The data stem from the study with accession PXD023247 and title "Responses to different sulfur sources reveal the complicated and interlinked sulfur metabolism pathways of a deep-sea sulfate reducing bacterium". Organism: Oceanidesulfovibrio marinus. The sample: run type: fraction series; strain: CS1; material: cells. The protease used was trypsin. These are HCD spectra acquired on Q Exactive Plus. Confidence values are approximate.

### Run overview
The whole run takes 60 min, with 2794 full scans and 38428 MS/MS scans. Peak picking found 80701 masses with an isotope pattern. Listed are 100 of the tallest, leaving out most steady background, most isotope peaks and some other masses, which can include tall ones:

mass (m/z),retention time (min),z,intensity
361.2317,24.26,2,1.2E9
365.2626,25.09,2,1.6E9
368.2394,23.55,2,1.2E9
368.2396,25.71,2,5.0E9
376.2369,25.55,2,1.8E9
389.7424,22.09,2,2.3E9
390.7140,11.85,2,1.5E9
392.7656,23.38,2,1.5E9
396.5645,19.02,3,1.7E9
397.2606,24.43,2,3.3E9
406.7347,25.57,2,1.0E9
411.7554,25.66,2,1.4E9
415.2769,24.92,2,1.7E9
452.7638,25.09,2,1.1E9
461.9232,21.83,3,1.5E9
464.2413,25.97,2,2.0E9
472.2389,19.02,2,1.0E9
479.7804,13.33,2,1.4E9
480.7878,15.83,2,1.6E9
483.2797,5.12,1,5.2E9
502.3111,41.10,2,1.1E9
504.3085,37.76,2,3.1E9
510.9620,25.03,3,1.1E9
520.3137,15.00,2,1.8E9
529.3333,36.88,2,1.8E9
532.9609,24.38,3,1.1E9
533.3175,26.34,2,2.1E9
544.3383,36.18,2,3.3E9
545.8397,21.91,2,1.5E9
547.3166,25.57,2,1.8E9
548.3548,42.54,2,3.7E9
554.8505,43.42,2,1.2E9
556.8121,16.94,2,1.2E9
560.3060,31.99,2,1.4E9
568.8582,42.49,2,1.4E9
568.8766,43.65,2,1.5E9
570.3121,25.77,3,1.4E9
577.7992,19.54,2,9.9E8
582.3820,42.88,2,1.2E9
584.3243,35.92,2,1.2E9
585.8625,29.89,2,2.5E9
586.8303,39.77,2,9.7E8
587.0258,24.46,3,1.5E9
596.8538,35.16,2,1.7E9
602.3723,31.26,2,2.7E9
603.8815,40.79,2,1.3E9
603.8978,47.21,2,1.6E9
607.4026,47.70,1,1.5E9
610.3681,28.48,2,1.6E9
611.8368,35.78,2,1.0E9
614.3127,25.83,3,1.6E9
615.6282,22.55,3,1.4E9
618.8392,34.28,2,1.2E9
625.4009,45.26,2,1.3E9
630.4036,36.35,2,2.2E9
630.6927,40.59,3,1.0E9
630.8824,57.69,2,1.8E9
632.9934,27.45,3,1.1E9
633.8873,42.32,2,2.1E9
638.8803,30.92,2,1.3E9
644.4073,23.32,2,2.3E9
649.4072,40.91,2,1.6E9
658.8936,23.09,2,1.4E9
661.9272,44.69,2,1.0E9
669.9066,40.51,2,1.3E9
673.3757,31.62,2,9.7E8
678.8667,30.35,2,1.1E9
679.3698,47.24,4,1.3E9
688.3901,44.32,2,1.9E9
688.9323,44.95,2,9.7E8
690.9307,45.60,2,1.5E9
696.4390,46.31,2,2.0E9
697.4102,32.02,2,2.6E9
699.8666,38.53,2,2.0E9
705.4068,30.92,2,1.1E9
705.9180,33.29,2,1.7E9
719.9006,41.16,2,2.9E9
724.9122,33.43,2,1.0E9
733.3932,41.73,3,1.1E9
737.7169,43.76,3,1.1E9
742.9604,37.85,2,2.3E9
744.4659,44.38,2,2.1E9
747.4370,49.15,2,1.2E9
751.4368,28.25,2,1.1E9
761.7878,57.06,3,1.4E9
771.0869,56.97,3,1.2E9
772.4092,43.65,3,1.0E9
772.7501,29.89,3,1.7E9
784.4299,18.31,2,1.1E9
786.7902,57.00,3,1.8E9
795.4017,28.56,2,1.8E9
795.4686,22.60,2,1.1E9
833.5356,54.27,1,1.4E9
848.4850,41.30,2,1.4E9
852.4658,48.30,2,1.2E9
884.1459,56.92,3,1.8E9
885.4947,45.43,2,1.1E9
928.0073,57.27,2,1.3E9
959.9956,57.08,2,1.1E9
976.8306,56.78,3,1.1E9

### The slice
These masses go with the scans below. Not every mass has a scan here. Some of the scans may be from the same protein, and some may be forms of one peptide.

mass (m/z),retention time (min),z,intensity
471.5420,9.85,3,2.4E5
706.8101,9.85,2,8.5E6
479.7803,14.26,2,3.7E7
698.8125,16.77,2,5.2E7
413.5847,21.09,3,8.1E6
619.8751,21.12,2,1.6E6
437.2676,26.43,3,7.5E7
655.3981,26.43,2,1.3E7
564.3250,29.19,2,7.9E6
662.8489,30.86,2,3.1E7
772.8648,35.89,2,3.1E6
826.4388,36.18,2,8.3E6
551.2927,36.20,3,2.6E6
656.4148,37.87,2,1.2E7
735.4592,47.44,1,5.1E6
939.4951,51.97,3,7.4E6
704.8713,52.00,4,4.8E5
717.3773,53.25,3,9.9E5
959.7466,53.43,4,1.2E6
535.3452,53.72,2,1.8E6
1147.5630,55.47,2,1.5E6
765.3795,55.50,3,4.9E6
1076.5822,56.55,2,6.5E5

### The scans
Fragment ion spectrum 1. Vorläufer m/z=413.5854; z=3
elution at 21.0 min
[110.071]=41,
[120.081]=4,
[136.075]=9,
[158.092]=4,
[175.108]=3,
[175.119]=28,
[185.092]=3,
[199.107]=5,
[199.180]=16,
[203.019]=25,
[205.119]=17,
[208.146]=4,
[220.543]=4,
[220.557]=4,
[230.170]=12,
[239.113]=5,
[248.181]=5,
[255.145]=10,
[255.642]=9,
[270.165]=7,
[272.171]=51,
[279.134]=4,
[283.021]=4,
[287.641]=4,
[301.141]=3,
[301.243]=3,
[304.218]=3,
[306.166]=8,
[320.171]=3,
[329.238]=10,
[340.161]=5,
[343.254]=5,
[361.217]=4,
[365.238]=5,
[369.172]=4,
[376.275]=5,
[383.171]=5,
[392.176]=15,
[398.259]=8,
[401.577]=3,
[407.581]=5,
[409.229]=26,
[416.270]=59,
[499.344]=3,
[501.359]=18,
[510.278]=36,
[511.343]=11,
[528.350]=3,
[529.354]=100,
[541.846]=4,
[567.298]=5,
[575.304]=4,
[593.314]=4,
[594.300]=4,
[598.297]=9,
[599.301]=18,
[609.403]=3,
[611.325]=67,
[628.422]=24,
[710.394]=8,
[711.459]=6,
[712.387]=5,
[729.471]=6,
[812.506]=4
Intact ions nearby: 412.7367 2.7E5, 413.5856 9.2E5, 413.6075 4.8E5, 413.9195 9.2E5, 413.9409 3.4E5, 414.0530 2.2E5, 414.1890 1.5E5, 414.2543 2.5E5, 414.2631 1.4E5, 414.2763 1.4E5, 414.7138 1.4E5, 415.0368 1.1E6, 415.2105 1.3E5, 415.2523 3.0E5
Identified fragments: y1+ (175.119) | y2+ (272.171) | y3+ (409.229) | y3++ (205.119) | y4+ (510.278) | y4++ (255.642) | y5+ (611.325) | y5++ (306.166) | y6+ (710.394) | b1+ (329.238) | b2+ (416.270) | b3+ (529.354) | b4+ (628.422) | b5+ (729.471) | y1-NH3+ (158.092) | y2-NH3+ (255.145) | y5-H2O+ (593.314) | y5-NH3+ (594.300) | b2-H2O+ (398.259) | b3-H2O+ (511.343) | b5-H2O+ (711.459) | b6-H2O+ (812.506) | a1+ (301.243) | a3+ (501.359) | precursor-H2O+++ (407.581) | int. TH (239.113) | int. TTH (340.161) | H immonium (110.071) | tag ion (230.170)
Possible sequences:
1. [TMT6plex]-VSLVTTHPR [99%]
Source protein: 4-hydroxythreonine-4-phosphate dehydrogenase PdxA (pdxA, A0ABX6NCI3)

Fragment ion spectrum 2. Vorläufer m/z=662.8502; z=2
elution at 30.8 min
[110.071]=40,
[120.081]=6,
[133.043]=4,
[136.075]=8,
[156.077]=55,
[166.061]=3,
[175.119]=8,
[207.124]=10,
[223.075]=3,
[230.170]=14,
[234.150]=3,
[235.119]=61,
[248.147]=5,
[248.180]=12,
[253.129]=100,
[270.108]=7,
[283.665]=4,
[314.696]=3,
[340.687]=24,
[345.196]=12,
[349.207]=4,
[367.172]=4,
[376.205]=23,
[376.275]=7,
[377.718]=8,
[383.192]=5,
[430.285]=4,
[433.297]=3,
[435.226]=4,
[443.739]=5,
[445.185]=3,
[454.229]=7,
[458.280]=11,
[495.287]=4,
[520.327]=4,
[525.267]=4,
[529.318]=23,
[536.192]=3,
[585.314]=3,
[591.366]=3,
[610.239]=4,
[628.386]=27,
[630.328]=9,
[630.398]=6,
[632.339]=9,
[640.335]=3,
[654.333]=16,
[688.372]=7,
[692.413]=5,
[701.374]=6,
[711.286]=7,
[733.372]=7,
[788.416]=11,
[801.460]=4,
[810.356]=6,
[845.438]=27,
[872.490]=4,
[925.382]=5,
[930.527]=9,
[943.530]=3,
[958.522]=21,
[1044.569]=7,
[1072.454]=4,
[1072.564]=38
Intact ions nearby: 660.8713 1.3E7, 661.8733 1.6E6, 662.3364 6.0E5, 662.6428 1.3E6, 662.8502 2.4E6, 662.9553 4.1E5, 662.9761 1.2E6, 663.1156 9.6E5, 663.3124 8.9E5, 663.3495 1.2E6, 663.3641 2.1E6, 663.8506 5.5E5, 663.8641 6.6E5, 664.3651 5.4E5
Identified fragments: y1+ (156.077) | y2+ (253.129) | y3+ (367.172) | b1+ (345.196) | b2+ (458.280) | b3+ (529.318) | b4+ (628.386) | b5+ (788.416) | b6+ (845.438) | b7+ (958.522) | b8+ (1072.564) | y2-H2O+ (235.119) | a2+ (430.285) | a7+ (930.527) | a8+ (1044.569) | precursor-NH3++ (654.333) | int. C[Carbamidomethyl]GLN (445.185) | H immonium (110.071) | C(cam) immonium (133.043) | tag ion (230.170)
Possible sequences:
1. [TMT6plex]-DIAVC[Carbamidomethyl]GLNPH [99%]
Source protein: 4-hydroxythreonine-4-phosphate dehydrogenase PdxA (pdxA, A0ABX6NCI3)

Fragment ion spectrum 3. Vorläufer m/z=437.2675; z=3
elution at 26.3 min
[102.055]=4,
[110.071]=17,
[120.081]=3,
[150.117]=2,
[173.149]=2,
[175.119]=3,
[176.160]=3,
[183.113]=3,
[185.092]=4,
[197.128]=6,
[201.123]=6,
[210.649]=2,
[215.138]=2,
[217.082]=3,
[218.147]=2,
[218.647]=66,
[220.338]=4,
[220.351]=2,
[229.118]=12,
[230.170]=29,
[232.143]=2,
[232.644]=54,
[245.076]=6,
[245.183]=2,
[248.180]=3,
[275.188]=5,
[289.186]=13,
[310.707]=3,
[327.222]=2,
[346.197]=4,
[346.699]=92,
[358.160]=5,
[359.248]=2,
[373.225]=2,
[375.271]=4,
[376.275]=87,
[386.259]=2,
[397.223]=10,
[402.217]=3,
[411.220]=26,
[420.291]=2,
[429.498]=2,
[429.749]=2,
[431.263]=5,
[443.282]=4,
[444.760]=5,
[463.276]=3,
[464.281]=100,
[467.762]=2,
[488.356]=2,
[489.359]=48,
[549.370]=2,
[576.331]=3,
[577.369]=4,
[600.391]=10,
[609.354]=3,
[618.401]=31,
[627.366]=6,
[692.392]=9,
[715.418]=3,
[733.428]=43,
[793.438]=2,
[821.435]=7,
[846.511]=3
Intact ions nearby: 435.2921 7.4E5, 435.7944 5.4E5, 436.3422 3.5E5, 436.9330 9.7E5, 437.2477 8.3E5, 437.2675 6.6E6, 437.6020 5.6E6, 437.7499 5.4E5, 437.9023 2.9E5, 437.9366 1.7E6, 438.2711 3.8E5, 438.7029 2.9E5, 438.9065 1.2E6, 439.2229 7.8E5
Identified fragments: y1+ (376.275) | y2+ (489.359) | y2++ (245.183) | y3+ (618.401) | y4+ (733.428) | y5+ (846.511) | b1+ (327.222) | b2+ (464.281) | b2++ (232.644) | b3+ (577.369) | b3++ (289.186) | b4+ (692.392) | b4++ (346.699) | b5+ (821.435) | b5++ (411.220) | b6++ (467.762) | y1-NH3+ (359.248) | y3-H2O+ (600.391) | y4-H2O+ (715.418) | b5-H2O++ (402.217) | a3+ (549.370) | a5+ (793.438) | precursor-H2O+++ (431.263) | int. LD-CO (201.123) | int. DE-CO (217.082) | int. LD (229.118) | int. DE (245.076) | int. LDE (358.160) | E immonium (102.055) | H immonium (110.071) | tag ion (230.170)
Possible sequences:
1. [TMT6plex]-PHLDELK[TMT6plex] [99%]
Source protein: 4Fe-4S dicluster domain-containing protein (DQK91_21730, A0A6P1ZAH7)

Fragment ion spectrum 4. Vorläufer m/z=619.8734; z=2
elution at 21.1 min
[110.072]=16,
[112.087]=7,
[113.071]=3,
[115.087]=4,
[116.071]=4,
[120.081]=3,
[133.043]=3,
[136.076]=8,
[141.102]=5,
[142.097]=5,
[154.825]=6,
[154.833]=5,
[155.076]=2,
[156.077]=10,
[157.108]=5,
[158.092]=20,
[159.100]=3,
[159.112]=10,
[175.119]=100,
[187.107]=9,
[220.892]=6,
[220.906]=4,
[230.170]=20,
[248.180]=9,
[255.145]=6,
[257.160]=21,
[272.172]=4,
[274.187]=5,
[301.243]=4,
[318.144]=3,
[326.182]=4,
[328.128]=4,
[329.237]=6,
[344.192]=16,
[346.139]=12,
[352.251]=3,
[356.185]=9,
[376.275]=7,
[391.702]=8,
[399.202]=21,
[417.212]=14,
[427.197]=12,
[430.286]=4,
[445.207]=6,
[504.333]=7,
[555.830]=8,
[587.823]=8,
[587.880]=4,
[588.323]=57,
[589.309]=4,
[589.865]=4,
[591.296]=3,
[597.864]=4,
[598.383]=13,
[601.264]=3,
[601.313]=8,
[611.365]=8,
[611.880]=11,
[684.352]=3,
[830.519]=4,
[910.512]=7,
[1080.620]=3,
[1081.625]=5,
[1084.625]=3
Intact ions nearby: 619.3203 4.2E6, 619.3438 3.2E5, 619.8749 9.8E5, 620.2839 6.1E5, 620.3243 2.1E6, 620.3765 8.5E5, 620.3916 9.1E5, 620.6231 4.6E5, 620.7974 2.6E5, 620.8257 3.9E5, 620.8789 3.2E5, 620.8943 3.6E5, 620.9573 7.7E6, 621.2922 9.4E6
The same neutral mass as scan 1, at another charge and at about the same time. Recurring here: that scan's b1+, y1+ and y2+.
Identified fragments: y1+ (175.119) | y2+ (272.172) | y8+ (910.512) | b1+ (329.237) | b6+ (830.519) | y1-H2O+ (157.108) | y1-NH3+ (158.092) | y2-NH3+ (255.145) | a1+ (301.243) | precursor-NH3++ (611.365) | H immonium (110.072) | R-NH3 immonium (112.087) | tag ion (230.170)
Possible sequences:
1. [TMT6plex]-VSLVTTHPR [95%]
Source protein: 4-hydroxythreonine-4-phosphate dehydrogenase PdxA (pdxA, A0ABX6NCI3)

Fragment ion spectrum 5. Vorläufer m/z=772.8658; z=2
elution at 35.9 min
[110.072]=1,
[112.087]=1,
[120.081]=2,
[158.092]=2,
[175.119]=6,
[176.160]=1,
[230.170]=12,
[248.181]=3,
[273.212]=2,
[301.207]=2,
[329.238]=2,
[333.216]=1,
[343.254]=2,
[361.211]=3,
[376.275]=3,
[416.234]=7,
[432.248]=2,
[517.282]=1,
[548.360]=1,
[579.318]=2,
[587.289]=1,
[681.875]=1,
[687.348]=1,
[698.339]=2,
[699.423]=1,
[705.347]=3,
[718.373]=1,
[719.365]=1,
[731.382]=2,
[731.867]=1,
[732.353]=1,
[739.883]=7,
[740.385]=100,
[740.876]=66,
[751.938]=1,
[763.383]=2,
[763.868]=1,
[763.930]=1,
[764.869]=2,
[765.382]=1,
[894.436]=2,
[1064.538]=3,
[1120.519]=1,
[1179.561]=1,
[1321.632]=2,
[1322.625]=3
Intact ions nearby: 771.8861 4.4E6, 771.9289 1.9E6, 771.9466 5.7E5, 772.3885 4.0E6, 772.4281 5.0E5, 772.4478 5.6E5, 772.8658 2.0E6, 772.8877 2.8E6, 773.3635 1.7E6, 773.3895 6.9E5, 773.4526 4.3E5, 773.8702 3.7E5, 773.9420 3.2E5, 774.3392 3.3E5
Identified fragments: y1+ (175.119) | b1+ (361.211) | b2+ (432.248) | b3+ (579.318) | b5+ (894.436) | y1-NH3+ (158.092) | y5-CH4SO+ (587.289) | y9-CH4SO+ (1120.519) | a1+ (333.216) | R-NH3 immonium (112.087) | F immonium (120.081) | tag ion (230.170)
Possible sequences:
1. [TMT6plex]-MAFWESQM[Oxidation]NR [90%]
Source protein: 4Fe-4S dicluster domain-containing protein (DQK91_21730, A0A6P1ZAH7)

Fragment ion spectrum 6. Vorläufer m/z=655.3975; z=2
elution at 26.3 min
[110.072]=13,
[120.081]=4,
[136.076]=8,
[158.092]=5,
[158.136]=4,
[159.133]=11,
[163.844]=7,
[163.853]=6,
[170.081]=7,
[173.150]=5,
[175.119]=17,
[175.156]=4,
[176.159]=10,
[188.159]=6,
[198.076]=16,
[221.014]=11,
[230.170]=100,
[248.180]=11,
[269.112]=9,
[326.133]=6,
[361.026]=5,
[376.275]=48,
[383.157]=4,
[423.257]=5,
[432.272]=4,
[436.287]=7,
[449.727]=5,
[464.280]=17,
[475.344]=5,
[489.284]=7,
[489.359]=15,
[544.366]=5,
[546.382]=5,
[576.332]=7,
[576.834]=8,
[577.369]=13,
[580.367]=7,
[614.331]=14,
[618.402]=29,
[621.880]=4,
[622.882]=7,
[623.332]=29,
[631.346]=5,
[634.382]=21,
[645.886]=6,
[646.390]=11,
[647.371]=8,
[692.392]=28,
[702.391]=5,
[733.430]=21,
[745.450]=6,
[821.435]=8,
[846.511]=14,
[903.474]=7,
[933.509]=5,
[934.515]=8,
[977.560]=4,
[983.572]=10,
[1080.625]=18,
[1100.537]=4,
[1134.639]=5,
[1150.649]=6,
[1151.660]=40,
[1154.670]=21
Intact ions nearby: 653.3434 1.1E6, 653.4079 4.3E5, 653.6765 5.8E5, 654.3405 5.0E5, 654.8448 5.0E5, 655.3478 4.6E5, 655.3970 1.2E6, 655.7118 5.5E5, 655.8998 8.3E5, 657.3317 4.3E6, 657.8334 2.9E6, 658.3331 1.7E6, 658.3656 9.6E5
Same neutral mass as scan 3, at another charge and at about the same time. The peaks in common include that scan's b3+, b4+, b5+, y1+, y2+, y3+, y4+ and y5+.
Identified fragments: y1+ (376.275) | y2+ (489.359) | y3+ (618.402) | y4+ (733.430) | y5+ (846.511) | y6+ (983.572) | b2+ (464.280) | b3+ (577.369) | b4+ (692.392) | b5+ (821.435) | b6+ (934.515) | a2+ (436.287) | precursor-H2O++ (646.390) | H immonium (110.072) | tag ion (230.170)
Possible sequences:
1. [TMT6plex]-PHLDELK[TMT6plex] [99%]
Source protein: 4Fe-4S dicluster domain-containing protein (DQK91_21730, A0A6P1ZAH7)

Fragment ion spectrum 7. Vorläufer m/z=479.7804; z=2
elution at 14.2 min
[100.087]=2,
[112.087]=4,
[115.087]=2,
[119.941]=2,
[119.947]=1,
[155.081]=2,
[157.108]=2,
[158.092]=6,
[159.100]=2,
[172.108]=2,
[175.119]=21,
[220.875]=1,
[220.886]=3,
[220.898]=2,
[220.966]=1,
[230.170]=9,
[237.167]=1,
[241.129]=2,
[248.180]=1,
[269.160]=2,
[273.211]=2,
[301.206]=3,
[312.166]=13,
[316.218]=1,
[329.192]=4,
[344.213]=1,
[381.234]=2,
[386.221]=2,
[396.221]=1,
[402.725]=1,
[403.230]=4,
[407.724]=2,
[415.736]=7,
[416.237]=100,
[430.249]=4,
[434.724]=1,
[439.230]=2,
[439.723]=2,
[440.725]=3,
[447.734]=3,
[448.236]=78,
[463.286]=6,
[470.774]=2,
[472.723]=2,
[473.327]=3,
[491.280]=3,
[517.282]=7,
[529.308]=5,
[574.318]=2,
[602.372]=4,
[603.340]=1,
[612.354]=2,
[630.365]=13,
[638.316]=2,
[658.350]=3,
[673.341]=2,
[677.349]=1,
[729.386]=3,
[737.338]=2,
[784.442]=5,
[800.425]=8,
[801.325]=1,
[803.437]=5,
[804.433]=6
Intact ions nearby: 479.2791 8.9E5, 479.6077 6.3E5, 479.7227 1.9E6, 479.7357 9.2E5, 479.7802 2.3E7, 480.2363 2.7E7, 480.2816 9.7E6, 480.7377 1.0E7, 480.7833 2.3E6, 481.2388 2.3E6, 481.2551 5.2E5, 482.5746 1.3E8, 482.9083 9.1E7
Identified fragments: y1+ (175.119) | y3+ (329.192) | y5+ (529.308) | y6+ (658.350) | b1+ (301.206) | b2+ (430.249) | b3+ (517.282) | b4+ (630.365) | b6+ (784.442) | y1-H2O+ (157.108) | y1-NH3+ (158.092) | y3-NH3+ (312.166) | b4-H2O+ (612.354) | a1+ (273.211) | a4+ (602.372) | precursor-H2O++ (470.774) | R-NH3 immonium (112.087) | tag ion (230.170)
Possible sequences:
1. [TMT6plex]-AESLPGR [98%]
Source protein: Tetratricopeptide repeat protein (E8L03_02395, A0ABX6NB79)

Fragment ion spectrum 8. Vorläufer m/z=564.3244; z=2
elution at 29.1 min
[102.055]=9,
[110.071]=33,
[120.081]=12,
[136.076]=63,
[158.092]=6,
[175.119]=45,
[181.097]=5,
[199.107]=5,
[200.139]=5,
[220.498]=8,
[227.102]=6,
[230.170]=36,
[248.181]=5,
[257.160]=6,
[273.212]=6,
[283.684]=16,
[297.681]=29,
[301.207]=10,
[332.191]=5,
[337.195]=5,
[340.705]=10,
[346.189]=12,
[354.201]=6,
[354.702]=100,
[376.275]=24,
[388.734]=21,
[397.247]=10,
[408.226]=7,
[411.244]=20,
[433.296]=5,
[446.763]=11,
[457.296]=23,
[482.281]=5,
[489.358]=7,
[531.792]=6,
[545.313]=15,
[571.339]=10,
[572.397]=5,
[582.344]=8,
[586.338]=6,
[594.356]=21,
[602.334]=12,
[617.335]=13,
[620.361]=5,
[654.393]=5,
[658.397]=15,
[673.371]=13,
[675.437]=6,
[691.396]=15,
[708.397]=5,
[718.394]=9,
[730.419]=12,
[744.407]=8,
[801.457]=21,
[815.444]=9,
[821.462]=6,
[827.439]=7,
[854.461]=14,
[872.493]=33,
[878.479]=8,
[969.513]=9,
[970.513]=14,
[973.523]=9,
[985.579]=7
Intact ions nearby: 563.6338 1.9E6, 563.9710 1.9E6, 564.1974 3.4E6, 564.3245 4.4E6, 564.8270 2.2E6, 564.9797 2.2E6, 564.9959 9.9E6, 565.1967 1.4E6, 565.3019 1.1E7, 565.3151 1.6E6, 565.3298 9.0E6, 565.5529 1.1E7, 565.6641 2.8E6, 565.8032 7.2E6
Identified fragments: y1+ (175.119) | y7+ (827.439) | b1+ (301.207) | b4+ (620.361) | b5+ (691.396) | b6+ (854.461) | y1-NH3+ (158.092) | y2-NH3+ (257.160) | a1+ (273.212) | F immonium (120.081) | Y immonium (136.076) | tag ion (230.170)
Possible sequences:
1. [TMT6plex]-AFATAYVR [99%]
Source protein: galactitol 2-dehydrogenase (DQK91_11140, A0A6P1ZHL5)

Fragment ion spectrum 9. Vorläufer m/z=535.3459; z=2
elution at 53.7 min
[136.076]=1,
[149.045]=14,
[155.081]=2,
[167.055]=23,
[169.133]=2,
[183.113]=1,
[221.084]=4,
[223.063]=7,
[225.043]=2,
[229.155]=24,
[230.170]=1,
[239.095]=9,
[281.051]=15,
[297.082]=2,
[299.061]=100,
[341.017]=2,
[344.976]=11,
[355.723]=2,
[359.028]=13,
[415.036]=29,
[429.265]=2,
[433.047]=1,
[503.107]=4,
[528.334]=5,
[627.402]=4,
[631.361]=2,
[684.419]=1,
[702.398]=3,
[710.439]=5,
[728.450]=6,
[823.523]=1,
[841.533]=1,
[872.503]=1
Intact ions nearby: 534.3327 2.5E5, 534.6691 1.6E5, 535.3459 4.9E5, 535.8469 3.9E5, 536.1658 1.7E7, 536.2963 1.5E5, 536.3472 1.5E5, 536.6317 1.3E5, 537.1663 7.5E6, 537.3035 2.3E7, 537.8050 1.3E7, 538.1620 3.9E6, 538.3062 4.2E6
Identified fragments: y2+ (229.155) | b3+ (429.265) | b4+ (528.334) | b5+ (627.402) | b6+ (728.450) | b7+ (841.533) | b6-H2O+ (710.439) | b7-H2O+ (823.523) | tag ion (230.170)
Possible sequences:
1. [TMT6plex]-AGAVVTLPL [99%]
Source protein: 4-hydroxythreonine-4-phosphate dehydrogenase PdxA (pdxA, A0ABX6NCI3)

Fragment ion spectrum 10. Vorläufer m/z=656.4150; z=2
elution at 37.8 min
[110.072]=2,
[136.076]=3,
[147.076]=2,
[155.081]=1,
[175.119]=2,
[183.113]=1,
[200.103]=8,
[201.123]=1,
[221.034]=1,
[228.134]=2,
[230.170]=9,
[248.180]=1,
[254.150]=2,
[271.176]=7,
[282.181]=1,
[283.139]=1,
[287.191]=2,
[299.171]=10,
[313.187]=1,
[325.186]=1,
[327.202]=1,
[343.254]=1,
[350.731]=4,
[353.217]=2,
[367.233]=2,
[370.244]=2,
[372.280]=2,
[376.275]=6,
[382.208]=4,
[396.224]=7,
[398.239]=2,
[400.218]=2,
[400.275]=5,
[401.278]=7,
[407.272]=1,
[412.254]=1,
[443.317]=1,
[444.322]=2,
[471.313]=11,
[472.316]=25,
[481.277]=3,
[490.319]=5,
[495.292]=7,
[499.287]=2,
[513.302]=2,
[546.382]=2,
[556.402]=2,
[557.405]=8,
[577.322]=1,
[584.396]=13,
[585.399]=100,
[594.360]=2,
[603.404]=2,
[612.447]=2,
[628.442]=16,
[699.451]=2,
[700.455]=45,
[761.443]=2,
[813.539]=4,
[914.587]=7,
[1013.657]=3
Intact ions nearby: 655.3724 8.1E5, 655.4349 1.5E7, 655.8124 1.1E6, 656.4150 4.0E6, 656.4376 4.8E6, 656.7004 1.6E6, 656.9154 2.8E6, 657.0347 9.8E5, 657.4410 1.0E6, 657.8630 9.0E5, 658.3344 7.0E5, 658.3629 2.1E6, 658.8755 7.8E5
Identified fragments: y1+ (376.275) | y2+ (490.319) | y3+ (603.404) | y4+ (700.455) | y5+ (813.539) | y5++ (407.272) | y6+ (914.587) | y7+ (1013.657) | b3+ (200.103) | b4+ (299.171) | b5+ (398.239) | b6+ (499.287) | b6-H2O+ (481.277) | b7-H2O+ (594.360) | a4+ (271.176) | a5+ (370.244) | int. GAV (228.134) | int. PLN (325.186) | int. GAVV (327.202) | tag ion (230.170)
Possible sequences:
1. AGAVVTLPLNK[TMT6plex] [99%]
Source protein: 4-hydroxythreonine-4-phosphate dehydrogenase PdxA (pdxA, A0ABX6NCI3)

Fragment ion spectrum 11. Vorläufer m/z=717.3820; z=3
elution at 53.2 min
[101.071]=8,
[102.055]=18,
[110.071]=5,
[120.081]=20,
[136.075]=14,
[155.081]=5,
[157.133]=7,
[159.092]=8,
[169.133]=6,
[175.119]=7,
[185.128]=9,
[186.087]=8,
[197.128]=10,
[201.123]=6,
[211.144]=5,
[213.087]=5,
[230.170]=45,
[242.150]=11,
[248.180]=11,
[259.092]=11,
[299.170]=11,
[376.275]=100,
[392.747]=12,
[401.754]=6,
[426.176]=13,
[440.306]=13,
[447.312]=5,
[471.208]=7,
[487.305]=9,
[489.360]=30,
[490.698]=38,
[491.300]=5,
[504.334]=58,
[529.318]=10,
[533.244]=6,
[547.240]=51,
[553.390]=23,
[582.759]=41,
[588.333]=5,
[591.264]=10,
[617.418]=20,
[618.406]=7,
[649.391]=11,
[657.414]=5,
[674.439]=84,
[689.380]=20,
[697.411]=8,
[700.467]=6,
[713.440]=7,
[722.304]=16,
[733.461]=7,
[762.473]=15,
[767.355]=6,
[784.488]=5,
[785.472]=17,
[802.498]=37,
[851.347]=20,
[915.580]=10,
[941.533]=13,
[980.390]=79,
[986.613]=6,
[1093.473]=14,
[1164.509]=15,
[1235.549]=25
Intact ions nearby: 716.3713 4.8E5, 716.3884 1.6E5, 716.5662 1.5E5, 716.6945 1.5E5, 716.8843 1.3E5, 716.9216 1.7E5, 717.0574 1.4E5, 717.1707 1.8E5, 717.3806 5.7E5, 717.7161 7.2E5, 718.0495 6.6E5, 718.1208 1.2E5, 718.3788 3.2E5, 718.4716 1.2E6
Identified fragments: y1+ (376.275) | y2+ (504.334) | y3+ (617.418) | y4+ (674.439) | y5+ (802.498) | y5++ (401.754) | y6+ (915.580) | y7+ (986.613) | b3+ (591.264) | b4+ (722.304) | b5+ (851.347) | b6+ (980.390) | b7+ (1093.473) | b8+ (1164.509) | b9+ (1235.549) | y2-NH3+ (487.305) | y4-NH3+ (657.414) | y5-NH3+ (785.472) | int. IA-CO (157.133) | int. IA (185.128) | int. QG (186.087) | int. IQ (242.150) | int. EE (259.092) | int. IQG (299.170) | Q immonium (101.071) | E immonium (102.055) | tag ion (230.170)
Possible sequences:
1. [TMT6plex]-DDMMEEIAAIQGLQK[TMT6plex] [99%]
Source protein: LysR family transcriptional regulator (E8L03_07275, A0ABX6NEK7)

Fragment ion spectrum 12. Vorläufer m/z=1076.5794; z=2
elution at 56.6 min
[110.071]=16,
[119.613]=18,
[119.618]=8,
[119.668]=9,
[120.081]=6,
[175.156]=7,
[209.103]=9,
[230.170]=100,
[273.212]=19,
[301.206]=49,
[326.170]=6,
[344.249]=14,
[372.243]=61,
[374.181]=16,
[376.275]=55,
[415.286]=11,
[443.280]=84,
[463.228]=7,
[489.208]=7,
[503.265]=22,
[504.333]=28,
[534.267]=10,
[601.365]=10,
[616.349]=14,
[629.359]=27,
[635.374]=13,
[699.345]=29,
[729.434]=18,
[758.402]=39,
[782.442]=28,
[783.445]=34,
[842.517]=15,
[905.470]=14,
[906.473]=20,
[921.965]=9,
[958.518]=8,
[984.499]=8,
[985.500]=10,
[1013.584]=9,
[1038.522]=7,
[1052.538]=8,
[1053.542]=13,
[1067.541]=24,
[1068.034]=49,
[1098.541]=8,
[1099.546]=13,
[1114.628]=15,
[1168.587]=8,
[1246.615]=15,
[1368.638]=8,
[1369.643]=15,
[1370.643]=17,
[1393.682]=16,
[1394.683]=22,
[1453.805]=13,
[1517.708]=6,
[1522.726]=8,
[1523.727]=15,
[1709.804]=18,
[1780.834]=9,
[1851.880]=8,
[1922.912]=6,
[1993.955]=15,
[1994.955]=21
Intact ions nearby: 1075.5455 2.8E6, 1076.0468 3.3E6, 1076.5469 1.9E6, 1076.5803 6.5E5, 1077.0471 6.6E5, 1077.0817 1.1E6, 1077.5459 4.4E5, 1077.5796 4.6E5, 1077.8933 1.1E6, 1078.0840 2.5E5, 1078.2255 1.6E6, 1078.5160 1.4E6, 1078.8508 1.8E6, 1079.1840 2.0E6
Identified fragments: y3+ (374.181) | y4+ (489.208) | y6+ (699.345) | y9+ (1038.522) | b3+ (503.265) | b4+ (616.349) | b5+ (729.434) | b6+ (842.517) | b8+ (1013.584) | b9+ (1114.628) | b12+ (1453.805) | b16++ (958.518) | H immonium (110.071) | F immonium (120.081) | tag ion (230.170)
Possible sequences:
1. [TMT6plex]-SADIILGNTPLEPLDHAF [98%]
Source protein: Choline dehydrogenase (betA, A0ABX6NM91)

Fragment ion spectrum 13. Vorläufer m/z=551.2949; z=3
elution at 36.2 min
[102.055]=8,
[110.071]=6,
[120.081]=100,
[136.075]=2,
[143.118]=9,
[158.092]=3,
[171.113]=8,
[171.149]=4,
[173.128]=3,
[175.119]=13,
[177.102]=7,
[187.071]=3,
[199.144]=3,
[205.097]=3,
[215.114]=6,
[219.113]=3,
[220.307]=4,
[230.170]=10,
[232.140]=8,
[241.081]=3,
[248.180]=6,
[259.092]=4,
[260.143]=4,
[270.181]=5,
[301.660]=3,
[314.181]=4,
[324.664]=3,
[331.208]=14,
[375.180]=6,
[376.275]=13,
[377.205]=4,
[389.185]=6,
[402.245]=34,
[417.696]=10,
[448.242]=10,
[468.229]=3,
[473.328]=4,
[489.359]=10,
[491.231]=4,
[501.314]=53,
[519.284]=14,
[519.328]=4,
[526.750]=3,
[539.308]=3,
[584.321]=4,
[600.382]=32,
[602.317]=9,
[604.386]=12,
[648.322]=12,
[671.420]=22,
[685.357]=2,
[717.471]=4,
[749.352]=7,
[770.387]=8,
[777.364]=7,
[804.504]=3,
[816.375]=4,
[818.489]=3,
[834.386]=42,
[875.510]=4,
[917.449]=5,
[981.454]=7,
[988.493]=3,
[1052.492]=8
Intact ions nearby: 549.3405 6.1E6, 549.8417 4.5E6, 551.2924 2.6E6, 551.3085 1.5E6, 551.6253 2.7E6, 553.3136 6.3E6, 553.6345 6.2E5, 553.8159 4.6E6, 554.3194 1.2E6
Identified fragments: y1+ (175.119) | y2+ (232.140) | y3+ (331.208) | y4+ (402.245) | y5+ (501.314) | y6+ (600.382) | y7+ (671.420) | y8+ (818.489) | y9+ (875.510) | b1+ (377.205) | b2+ (448.242) | b3+ (519.284) | b4+ (648.322) | b5+ (777.364) | b6+ (834.386) | b7+ (981.454) | b8+ (1052.492) | y1-NH3+ (158.092) | y2-NH3+ (215.114) | y3-NH3+ (314.181) | b4-CH4SO+ (584.321) | b6-CH4SO+ (770.387) | b6-H2O+ (816.375) | b8-CH4SO+ (988.493) | int. AV-CO (143.118) | int. AV (171.113) | int. VV-CO (171.149) | int. GF-CO (177.102) | int. EG (187.071) | int. VV (199.144) | int. GF (205.097) | int. FA (219.113) | int. EE-H2O (241.081) | int. EE (259.092) | int. AVV (270.181) | E immonium (102.055) | F immonium (120.081) | tag ion (230.170)
Possible sequences:
1. [TMT6plex]-M[Oxidation]AAEEGFAVVAVGR [99%]
Source protein: Universal stress protein (DQK91_04860, A0A6P1ZK66)

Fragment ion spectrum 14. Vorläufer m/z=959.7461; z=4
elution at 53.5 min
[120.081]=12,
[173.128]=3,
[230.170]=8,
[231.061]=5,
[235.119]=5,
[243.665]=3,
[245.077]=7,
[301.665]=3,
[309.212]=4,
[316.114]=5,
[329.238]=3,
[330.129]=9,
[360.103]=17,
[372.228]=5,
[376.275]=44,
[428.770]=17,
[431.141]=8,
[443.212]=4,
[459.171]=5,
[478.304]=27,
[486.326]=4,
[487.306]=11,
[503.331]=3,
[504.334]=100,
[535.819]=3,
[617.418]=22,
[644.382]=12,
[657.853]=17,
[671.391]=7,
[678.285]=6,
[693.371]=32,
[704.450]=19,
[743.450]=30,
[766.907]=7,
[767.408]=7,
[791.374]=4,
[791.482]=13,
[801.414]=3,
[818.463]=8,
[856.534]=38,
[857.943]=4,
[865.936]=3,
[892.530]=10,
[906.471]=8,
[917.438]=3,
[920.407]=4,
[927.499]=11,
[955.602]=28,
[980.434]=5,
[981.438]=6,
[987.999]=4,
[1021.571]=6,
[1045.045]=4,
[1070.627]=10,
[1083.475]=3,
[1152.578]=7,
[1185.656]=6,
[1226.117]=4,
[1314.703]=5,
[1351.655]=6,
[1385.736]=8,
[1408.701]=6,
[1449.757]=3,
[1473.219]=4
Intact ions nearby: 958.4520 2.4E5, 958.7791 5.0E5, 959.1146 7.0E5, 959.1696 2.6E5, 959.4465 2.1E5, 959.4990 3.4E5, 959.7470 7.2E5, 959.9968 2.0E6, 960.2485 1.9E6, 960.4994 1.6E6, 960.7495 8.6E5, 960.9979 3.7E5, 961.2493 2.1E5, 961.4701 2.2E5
Identified fragments: y1+ (376.275) | y2+ (504.334) | y3+ (617.418) | y3++ (309.212) | y4+ (704.450) | y5+ (791.482) | y6+ (892.530) | y7+ (1021.571) | y11+ (1449.757) | y13++ (857.943) | y14++ (906.471) | y15++ (987.999) | y18++ (1152.578) | y19++ (1226.117) | b1+ (329.238) | b4+ (644.382) | b5+ (743.450) | b6+ (856.534) | b7+ (955.602) | b8+ (1070.627) | b9+ (1185.656) | b10+ (1314.703) | b11+ (1385.736) | b22++ (1351.655) | y2-H2O+ (486.326) | y2-NH3+ (487.306) | int. DD (231.061) | int. PH (235.119) | int. DE (245.077) | int. DEA (316.114) | int. VDD (330.129) | int. DDE (360.103) | int. DDEA (431.141) | int. LVDD (443.212) | int. VDDE (459.171) | int. PHQAED (678.285) | F immonium (120.081) | tag ion (230.170)
Possible sequences:
1. [TMT6plex]-VVTDVLVDDEAFSEIYPHQAEDIETSSIQK[TMT6plex] [99%]
Source protein: Uncharacterized protein (DQK91_04530, A0A6P1ZNF8)

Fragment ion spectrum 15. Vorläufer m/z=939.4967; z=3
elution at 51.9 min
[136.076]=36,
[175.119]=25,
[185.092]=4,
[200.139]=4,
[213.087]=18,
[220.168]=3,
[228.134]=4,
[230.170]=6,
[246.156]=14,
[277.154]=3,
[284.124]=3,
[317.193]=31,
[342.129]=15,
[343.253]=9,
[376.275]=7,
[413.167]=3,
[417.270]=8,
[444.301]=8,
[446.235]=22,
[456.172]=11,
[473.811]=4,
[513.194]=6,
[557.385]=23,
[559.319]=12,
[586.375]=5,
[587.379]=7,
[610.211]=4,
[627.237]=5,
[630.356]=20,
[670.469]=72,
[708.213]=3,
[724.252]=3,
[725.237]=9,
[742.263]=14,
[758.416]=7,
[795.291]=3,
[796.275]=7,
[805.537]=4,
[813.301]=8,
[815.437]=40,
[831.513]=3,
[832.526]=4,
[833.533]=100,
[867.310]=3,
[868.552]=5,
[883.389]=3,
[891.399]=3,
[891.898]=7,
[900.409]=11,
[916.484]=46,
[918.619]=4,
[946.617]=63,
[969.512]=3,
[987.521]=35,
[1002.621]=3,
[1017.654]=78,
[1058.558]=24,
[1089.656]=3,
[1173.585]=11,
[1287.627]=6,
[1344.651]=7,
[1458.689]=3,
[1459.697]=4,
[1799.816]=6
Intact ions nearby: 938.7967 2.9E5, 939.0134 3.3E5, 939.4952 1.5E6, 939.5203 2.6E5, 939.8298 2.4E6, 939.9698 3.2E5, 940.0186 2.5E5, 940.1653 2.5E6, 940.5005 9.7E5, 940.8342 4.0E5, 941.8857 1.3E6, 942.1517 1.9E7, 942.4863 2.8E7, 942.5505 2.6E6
Identified fragments: y1+ (175.119) | y2+ (246.156) | y3+ (317.193) | y4+ (446.235) | y5+ (559.319) | y6+ (630.356) | y7+ (758.416) | y8+ (815.437) | y9+ (916.484) | y10+ (987.521) | y11+ (1058.558) | y12+ (1173.585) | y13+ (1287.627) | y14+ (1344.651) | y15+ (1458.689) | y18+ (1799.816) | y18++ (900.409) | b1+ (343.253) | b2+ (444.301) | b3+ (557.385) | b4+ (670.469) | b5+ (833.533) | b6+ (946.617) | b7+ (1017.654) | y10-H2O+ (969.512) | y18-H2O++ (891.399) | y18-NH3++ (891.898) | a5+ (805.537) | a6+ (918.619) | int. PD-CO (185.092) | int. PD (213.087) | int. LY (277.154) | int. APD (284.124) | int. PDE (342.129) | int. APDE (413.167) | int. PDEN (456.172) | int. PDENG (513.194) | int. PDENGN (627.237) | Y immonium (136.076) | tag ion (230.170) | y15+ isotope (1459.697)
Possible sequences:
1. [TMT6plex]-ITLLYIAPDENGNDAATGQALEAAR [99%]
Source protein: Universal stress protein (DQK91_04860, A0A6P1ZK66)

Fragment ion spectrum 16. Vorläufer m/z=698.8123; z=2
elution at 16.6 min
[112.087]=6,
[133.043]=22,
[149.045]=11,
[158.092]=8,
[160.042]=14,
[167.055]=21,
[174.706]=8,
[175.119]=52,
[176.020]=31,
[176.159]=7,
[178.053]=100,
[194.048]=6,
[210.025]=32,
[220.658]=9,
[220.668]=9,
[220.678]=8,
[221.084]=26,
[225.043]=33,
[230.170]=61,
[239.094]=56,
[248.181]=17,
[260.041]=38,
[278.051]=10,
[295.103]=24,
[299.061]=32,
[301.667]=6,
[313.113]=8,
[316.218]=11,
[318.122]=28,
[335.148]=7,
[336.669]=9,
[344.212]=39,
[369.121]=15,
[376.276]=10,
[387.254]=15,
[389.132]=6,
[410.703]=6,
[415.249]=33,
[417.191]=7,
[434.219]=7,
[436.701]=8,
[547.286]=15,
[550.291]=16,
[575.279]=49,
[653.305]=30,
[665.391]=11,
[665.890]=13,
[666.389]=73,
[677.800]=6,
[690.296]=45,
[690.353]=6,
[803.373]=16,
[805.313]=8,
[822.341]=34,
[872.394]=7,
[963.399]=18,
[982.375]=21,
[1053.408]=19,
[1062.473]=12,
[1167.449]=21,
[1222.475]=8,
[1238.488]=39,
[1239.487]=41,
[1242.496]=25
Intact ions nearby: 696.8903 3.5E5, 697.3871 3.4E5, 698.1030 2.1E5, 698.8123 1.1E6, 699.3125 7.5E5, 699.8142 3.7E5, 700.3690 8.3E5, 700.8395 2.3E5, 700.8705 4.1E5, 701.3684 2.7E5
Identified fragments: y1+ (175.119) | y2+ (335.148) | y3+ (434.219) | y6+ (822.341) | y7+ (982.375) | y8+ (1053.408) | b1+ (344.212) | b2+ (415.249) | b3+ (575.279) | b5+ (803.373) | b6+ (963.399) | b7+ (1062.473) | y1-NH3+ (158.092) | y2-NH3+ (318.122) | y3-NH3+ (417.191) | y6-NH3+ (805.313) | a1+ (316.218) | a2+ (387.254) | a3+ (547.286) | precursor-NH3++ (690.296) | int. C[Carbamidomethyl]PM (389.132) | R-NH3 immonium (112.087) | C(cam) immonium (133.043) | tag ion (230.170)
Possible sequences:
1. [TMT6plex]-NAC[Carbamidomethyl]PMC[Carbamidomethyl]VC[Carbamidomethyl]R [99%]
Source protein: 4Fe-4S dicluster domain-containing protein (DQK91_21730, A0A6P1ZAH7)

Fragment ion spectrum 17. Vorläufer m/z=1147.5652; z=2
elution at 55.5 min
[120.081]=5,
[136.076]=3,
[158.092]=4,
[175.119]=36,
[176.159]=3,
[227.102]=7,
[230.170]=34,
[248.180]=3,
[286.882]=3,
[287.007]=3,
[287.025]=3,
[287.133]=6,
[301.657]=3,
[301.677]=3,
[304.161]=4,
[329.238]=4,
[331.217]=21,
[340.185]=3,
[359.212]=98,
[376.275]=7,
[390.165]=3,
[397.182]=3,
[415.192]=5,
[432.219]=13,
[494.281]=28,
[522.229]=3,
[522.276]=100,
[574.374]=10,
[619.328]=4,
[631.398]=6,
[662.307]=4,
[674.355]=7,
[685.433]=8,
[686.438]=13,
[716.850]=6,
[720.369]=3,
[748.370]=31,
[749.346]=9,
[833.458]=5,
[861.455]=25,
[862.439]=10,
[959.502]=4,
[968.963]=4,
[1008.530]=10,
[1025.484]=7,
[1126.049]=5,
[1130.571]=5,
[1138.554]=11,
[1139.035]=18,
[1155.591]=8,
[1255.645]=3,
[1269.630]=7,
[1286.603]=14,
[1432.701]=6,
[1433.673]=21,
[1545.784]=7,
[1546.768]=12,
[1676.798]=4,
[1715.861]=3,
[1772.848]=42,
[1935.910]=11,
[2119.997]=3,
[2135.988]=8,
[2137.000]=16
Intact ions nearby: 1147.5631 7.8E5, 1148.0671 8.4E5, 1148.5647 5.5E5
Identified fragments: y1+ (175.119) | y2+ (304.161) | y3+ (432.219) | y5+ (662.307) | y6+ (749.346) | y8+ (1025.484) | y10+ (1286.603) | y11+ (1433.673) | y12+ (1546.768) | y14+ (1772.848) | y15+ (1935.910) | b1+ (359.212) | b2+ (522.276) | b3+ (619.328) | b4+ (748.370) | b5+ (861.455) | b6+ (1008.530) | b7+ (1155.591) | b8+ (1269.630) | b9+ (1432.701) | b10+ (1545.784) | b15+ (2119.997) | y1-NH3+ (158.092) | y2-NH3+ (287.133) | y3-NH3+ (415.192) | b12-H2O+ (1715.861) | a1+ (331.217) | a2+ (494.281) | a5+ (833.458) | precursor-H2O++ (1138.554) | precursor-NH3++ (1139.035) | int. PE (227.102) | int. PEI (340.185) | int. YPE (390.165) | F immonium (120.081) | Y immonium (136.076) | tag ion (230.170)
Possible sequences:
1. [TMT6plex]-EYPEIFFNYLSTEQER [99%]
Source protein: Choline dehydrogenase (betA, A0ABX6NM91)

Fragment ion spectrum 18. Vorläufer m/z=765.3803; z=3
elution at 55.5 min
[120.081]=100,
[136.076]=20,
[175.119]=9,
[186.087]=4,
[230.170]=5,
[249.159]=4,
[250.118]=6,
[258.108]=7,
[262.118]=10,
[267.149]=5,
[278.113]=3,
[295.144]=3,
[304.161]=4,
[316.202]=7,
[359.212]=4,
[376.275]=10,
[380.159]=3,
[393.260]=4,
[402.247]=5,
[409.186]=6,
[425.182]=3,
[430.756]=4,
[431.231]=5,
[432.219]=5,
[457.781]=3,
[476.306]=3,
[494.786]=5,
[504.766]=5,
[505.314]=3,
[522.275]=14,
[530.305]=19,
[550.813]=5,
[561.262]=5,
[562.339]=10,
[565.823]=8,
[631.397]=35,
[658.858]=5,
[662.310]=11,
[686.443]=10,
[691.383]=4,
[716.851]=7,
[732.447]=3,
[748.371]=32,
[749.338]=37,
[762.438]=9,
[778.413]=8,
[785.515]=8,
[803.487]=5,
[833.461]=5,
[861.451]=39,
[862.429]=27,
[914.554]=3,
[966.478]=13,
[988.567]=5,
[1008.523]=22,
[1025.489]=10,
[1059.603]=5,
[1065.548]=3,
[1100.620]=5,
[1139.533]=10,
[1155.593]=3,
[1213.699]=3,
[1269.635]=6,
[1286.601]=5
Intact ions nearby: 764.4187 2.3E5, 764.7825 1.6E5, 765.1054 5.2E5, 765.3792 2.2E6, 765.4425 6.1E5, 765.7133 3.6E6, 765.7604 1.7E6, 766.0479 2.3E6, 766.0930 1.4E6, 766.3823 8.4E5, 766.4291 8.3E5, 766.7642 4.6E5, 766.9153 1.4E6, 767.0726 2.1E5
The same neutral mass as scan 17, at another charge and at about the same time. The peaks in common include that scan's b8+, y1+, y2+, y3+, y5+, y6+, y8+ and y10+.
Identified fragments: y1+ (175.119) | y2+ (304.161) | y3+ (432.219) | y4+ (561.262) | y5+ (662.310) | y6+ (749.338) | y7+ (862.429) | y8+ (1025.489) | y9+ (1139.533) | y10+ (1286.601) | b1+ (359.212) | b2+ (522.275) | b4+ (748.371) | b5+ (861.451) | b6+ (1008.523) | b7+ (1155.593) | b8+ (1269.635) | a5+ (833.461) | int. NY-CO (250.118) | int. EQ (258.108) | int. FN (262.118) | int. FF-CO (267.149) | int. NY (278.113) | int. FF (295.144) | int. FFN (409.186) | int. FNY (425.182) | F immonium (120.081) | Y immonium (136.076) | tag ion (230.170)
Possible sequences:
1. [TMT6plex]-EYPEIFFNYLSTEQER [99%]
Source protein: Choline dehydrogenase (betA, A0ABX6NM91)

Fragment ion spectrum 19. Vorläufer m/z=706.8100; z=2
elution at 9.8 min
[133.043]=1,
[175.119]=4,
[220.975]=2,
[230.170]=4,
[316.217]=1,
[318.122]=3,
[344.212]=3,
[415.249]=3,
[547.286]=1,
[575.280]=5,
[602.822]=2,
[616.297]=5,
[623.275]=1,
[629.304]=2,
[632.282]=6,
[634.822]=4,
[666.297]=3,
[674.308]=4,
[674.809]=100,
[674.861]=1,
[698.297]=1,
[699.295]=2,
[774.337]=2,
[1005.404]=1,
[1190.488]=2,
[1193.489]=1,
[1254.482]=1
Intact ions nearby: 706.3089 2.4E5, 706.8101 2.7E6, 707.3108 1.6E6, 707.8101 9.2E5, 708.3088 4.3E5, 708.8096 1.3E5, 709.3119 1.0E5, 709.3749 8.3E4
Compared with scan 16, the neutral mass is about 16.00 Da heavier. Shared peaks include scan 16's b1+, b2+, b3+ and y1+.
Identified fragments: y1+ (175.119) | b1+ (344.212) | b2+ (415.249) | b3+ (575.280) | y2-NH3+ (318.122) | y6-CH4SO+ (774.337) | y8-CH4SO+ (1005.404) | a1+ (316.217) | a3+ (547.286) | precursor-CH4SO++ (674.809) | precursor-NH3++ (698.297) | C(cam) immonium (133.043) | tag ion (230.170)
Possible sequences:
1. [TMT6plex]-NAC[Carbamidomethyl]PM[Oxidation]C[Carbamidomethyl]VC[Carbamidomethyl]R [90%]
Source protein: 4Fe-4S dicluster domain-containing protein (DQK91_21730, A0A6P1ZAH7)

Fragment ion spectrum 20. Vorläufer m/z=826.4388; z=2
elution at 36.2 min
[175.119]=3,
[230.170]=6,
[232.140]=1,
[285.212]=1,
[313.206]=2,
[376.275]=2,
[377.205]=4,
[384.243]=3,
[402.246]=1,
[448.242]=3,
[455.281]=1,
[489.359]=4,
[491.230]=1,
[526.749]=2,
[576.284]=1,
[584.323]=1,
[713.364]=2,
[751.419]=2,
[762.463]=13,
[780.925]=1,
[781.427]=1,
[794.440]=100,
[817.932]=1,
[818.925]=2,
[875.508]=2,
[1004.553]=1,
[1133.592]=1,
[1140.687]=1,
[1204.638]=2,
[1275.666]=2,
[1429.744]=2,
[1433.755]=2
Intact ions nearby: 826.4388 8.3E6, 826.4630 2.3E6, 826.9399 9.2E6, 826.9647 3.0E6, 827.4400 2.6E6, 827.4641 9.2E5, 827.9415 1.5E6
The same neutral mass as scan 13, in a different charge state and at about the same time. The peaks in common include that scan's b1+, b2+, y1+, y2+, y4+ and y9+.
Identified fragments: y1+ (175.119) | y2+ (232.140) | y4+ (402.246) | y9+ (875.508) | y10+ (1004.553) | y11+ (1133.592) | y12+ (1204.638) | y13+ (1275.666) | b1+ (377.205) | b2+ (448.242) | b2-CH4SO+ (384.243) | b3-CH4SO+ (455.281) | b4-CH4SO+ (584.323) | b5-CH4SO+ (713.364) | precursor-CH4SO++ (794.440) | tag ion (230.170)
Possible sequences:
1. [TMT6plex]-M[Oxidation]AAEEGFAVVAVGR [90%]
Source protein: Universal stress protein (DQK91_04860, A0A6P1ZK66)

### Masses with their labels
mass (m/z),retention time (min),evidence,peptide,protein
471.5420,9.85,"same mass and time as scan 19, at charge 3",[TMT6plex]-NAC[Carbamidomethyl]PM[Oxidation]C[Carbamidomethyl]VC[Carbamidomethyl]R,4Fe-4S dicluster domain-containing protein (A0A6P1ZAH7)
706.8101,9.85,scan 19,[TMT6plex]-NAC[Carbamidomethyl]PM[Oxidation]C[Carbamidomethyl]VC[Carbamidomethyl]R,4Fe-4S dicluster domain-containing protein (A0A6P1ZAH7)
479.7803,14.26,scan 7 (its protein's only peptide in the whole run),[TMT6plex]-AESLPGR,Tetratricopeptide repeat protein (A0ABX6NB79) (rests on one peptide)
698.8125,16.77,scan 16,[TMT6plex]-NAC[Carbamidomethyl]PMC[Carbamidomethyl]VC[Carbamidomethyl]R,4Fe-4S dicluster domain-containing protein (A0A6P1ZAH7)
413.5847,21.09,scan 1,[TMT6plex]-VSLVTTHPR,pdxA
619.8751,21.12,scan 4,[TMT6plex]-VSLVTTHPR,pdxA
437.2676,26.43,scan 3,[TMT6plex]-PHLDELK[TMT6plex],4Fe-4S dicluster domain-containing protein (A0A6P1ZAH7)
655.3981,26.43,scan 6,[TMT6plex]-PHLDELK[TMT6plex],4Fe-4S dicluster domain-containing protein (A0A6P1ZAH7)
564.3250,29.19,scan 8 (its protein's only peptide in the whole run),[TMT6plex]-AFATAYVR,galactitol 2-dehydrogenase (A0A6P1ZHL5) (rests on one peptide)
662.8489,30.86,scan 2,[TMT6plex]-DIAVC[Carbamidomethyl]GLNPH,pdxA
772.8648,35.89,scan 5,[TMT6plex]-MAFWESQM[Oxidation]NR,4Fe-4S dicluster domain-containing protein (A0A6P1ZAH7)
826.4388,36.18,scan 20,[TMT6plex]-M[Oxidation]AAEEGFAVVAVGR,Universal stress protein (A0A6P1ZK66)
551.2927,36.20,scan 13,[TMT6plex]-M[Oxidation]AAEEGFAVVAVGR,Universal stress protein (A0A6P1ZK66)
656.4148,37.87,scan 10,AGAVVTLPLNK[TMT6plex],pdxA
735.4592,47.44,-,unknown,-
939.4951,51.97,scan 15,[TMT6plex]-ITLLYIAPDENGNDAATGQALEAAR,Universal stress protein (A0A6P1ZK66)
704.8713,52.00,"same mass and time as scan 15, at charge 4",[TMT6plex]-ITLLYIAPDENGNDAATGQALEAAR,Universal stress protein (A0A6P1ZK66)
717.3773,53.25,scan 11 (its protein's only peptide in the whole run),[TMT6plex]-DDMMEEIAAIQGLQK[TMT6plex],LysR family transcriptional regulator (A0ABX6NEK7) (rests on one peptide)
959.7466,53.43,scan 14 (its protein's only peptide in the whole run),[TMT6plex]-VVTDVLVDDEAFSEIYPHQAEDIETSSIQK[TMT6plex],Uncharacterized protein (A0A6P1ZNF8) (rests on one peptide)
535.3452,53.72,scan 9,[TMT6plex]-AGAVVTLPL,pdxA
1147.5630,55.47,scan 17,[TMT6plex]-EYPEIFFNYLSTEQER,betA
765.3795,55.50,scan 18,[TMT6plex]-EYPEIFFNYLSTEQER,betA
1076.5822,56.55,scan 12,[TMT6plex]-SADIILGNTPLEPLDHAF,betA

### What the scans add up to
- Scans 1, 2, 4, 9 and 10: 4 peptides of 4-hydroxythreonine-4-phosphate dehydrogenase PdxA (pdxA, A0ABX6NCI3). These scans cover residues 118-128, 167-175 and 210-219 of its 343 residues.
- Scans 3, 5, 6, 16 and 19: 3 peptides of 4Fe-4S dicluster domain-containing protein (DQK91_21730, A0A6P1ZAH7). These scans cover residues 2-8, 196-205 and 214-222 of its 319 residues.
- Scans 12, 17 and 18: 2 peptides of Choline dehydrogenase (betA, A0ABX6NM91). These scans cover residues 403-418 and 524-541 of its 555 residues.
- Scans 13, 15 and 20: 2 peptides of Universal stress protein (DQK91_04860, A0A6P1ZK66). These scans cover residues 34-58 and 224-237 of its 270 residues.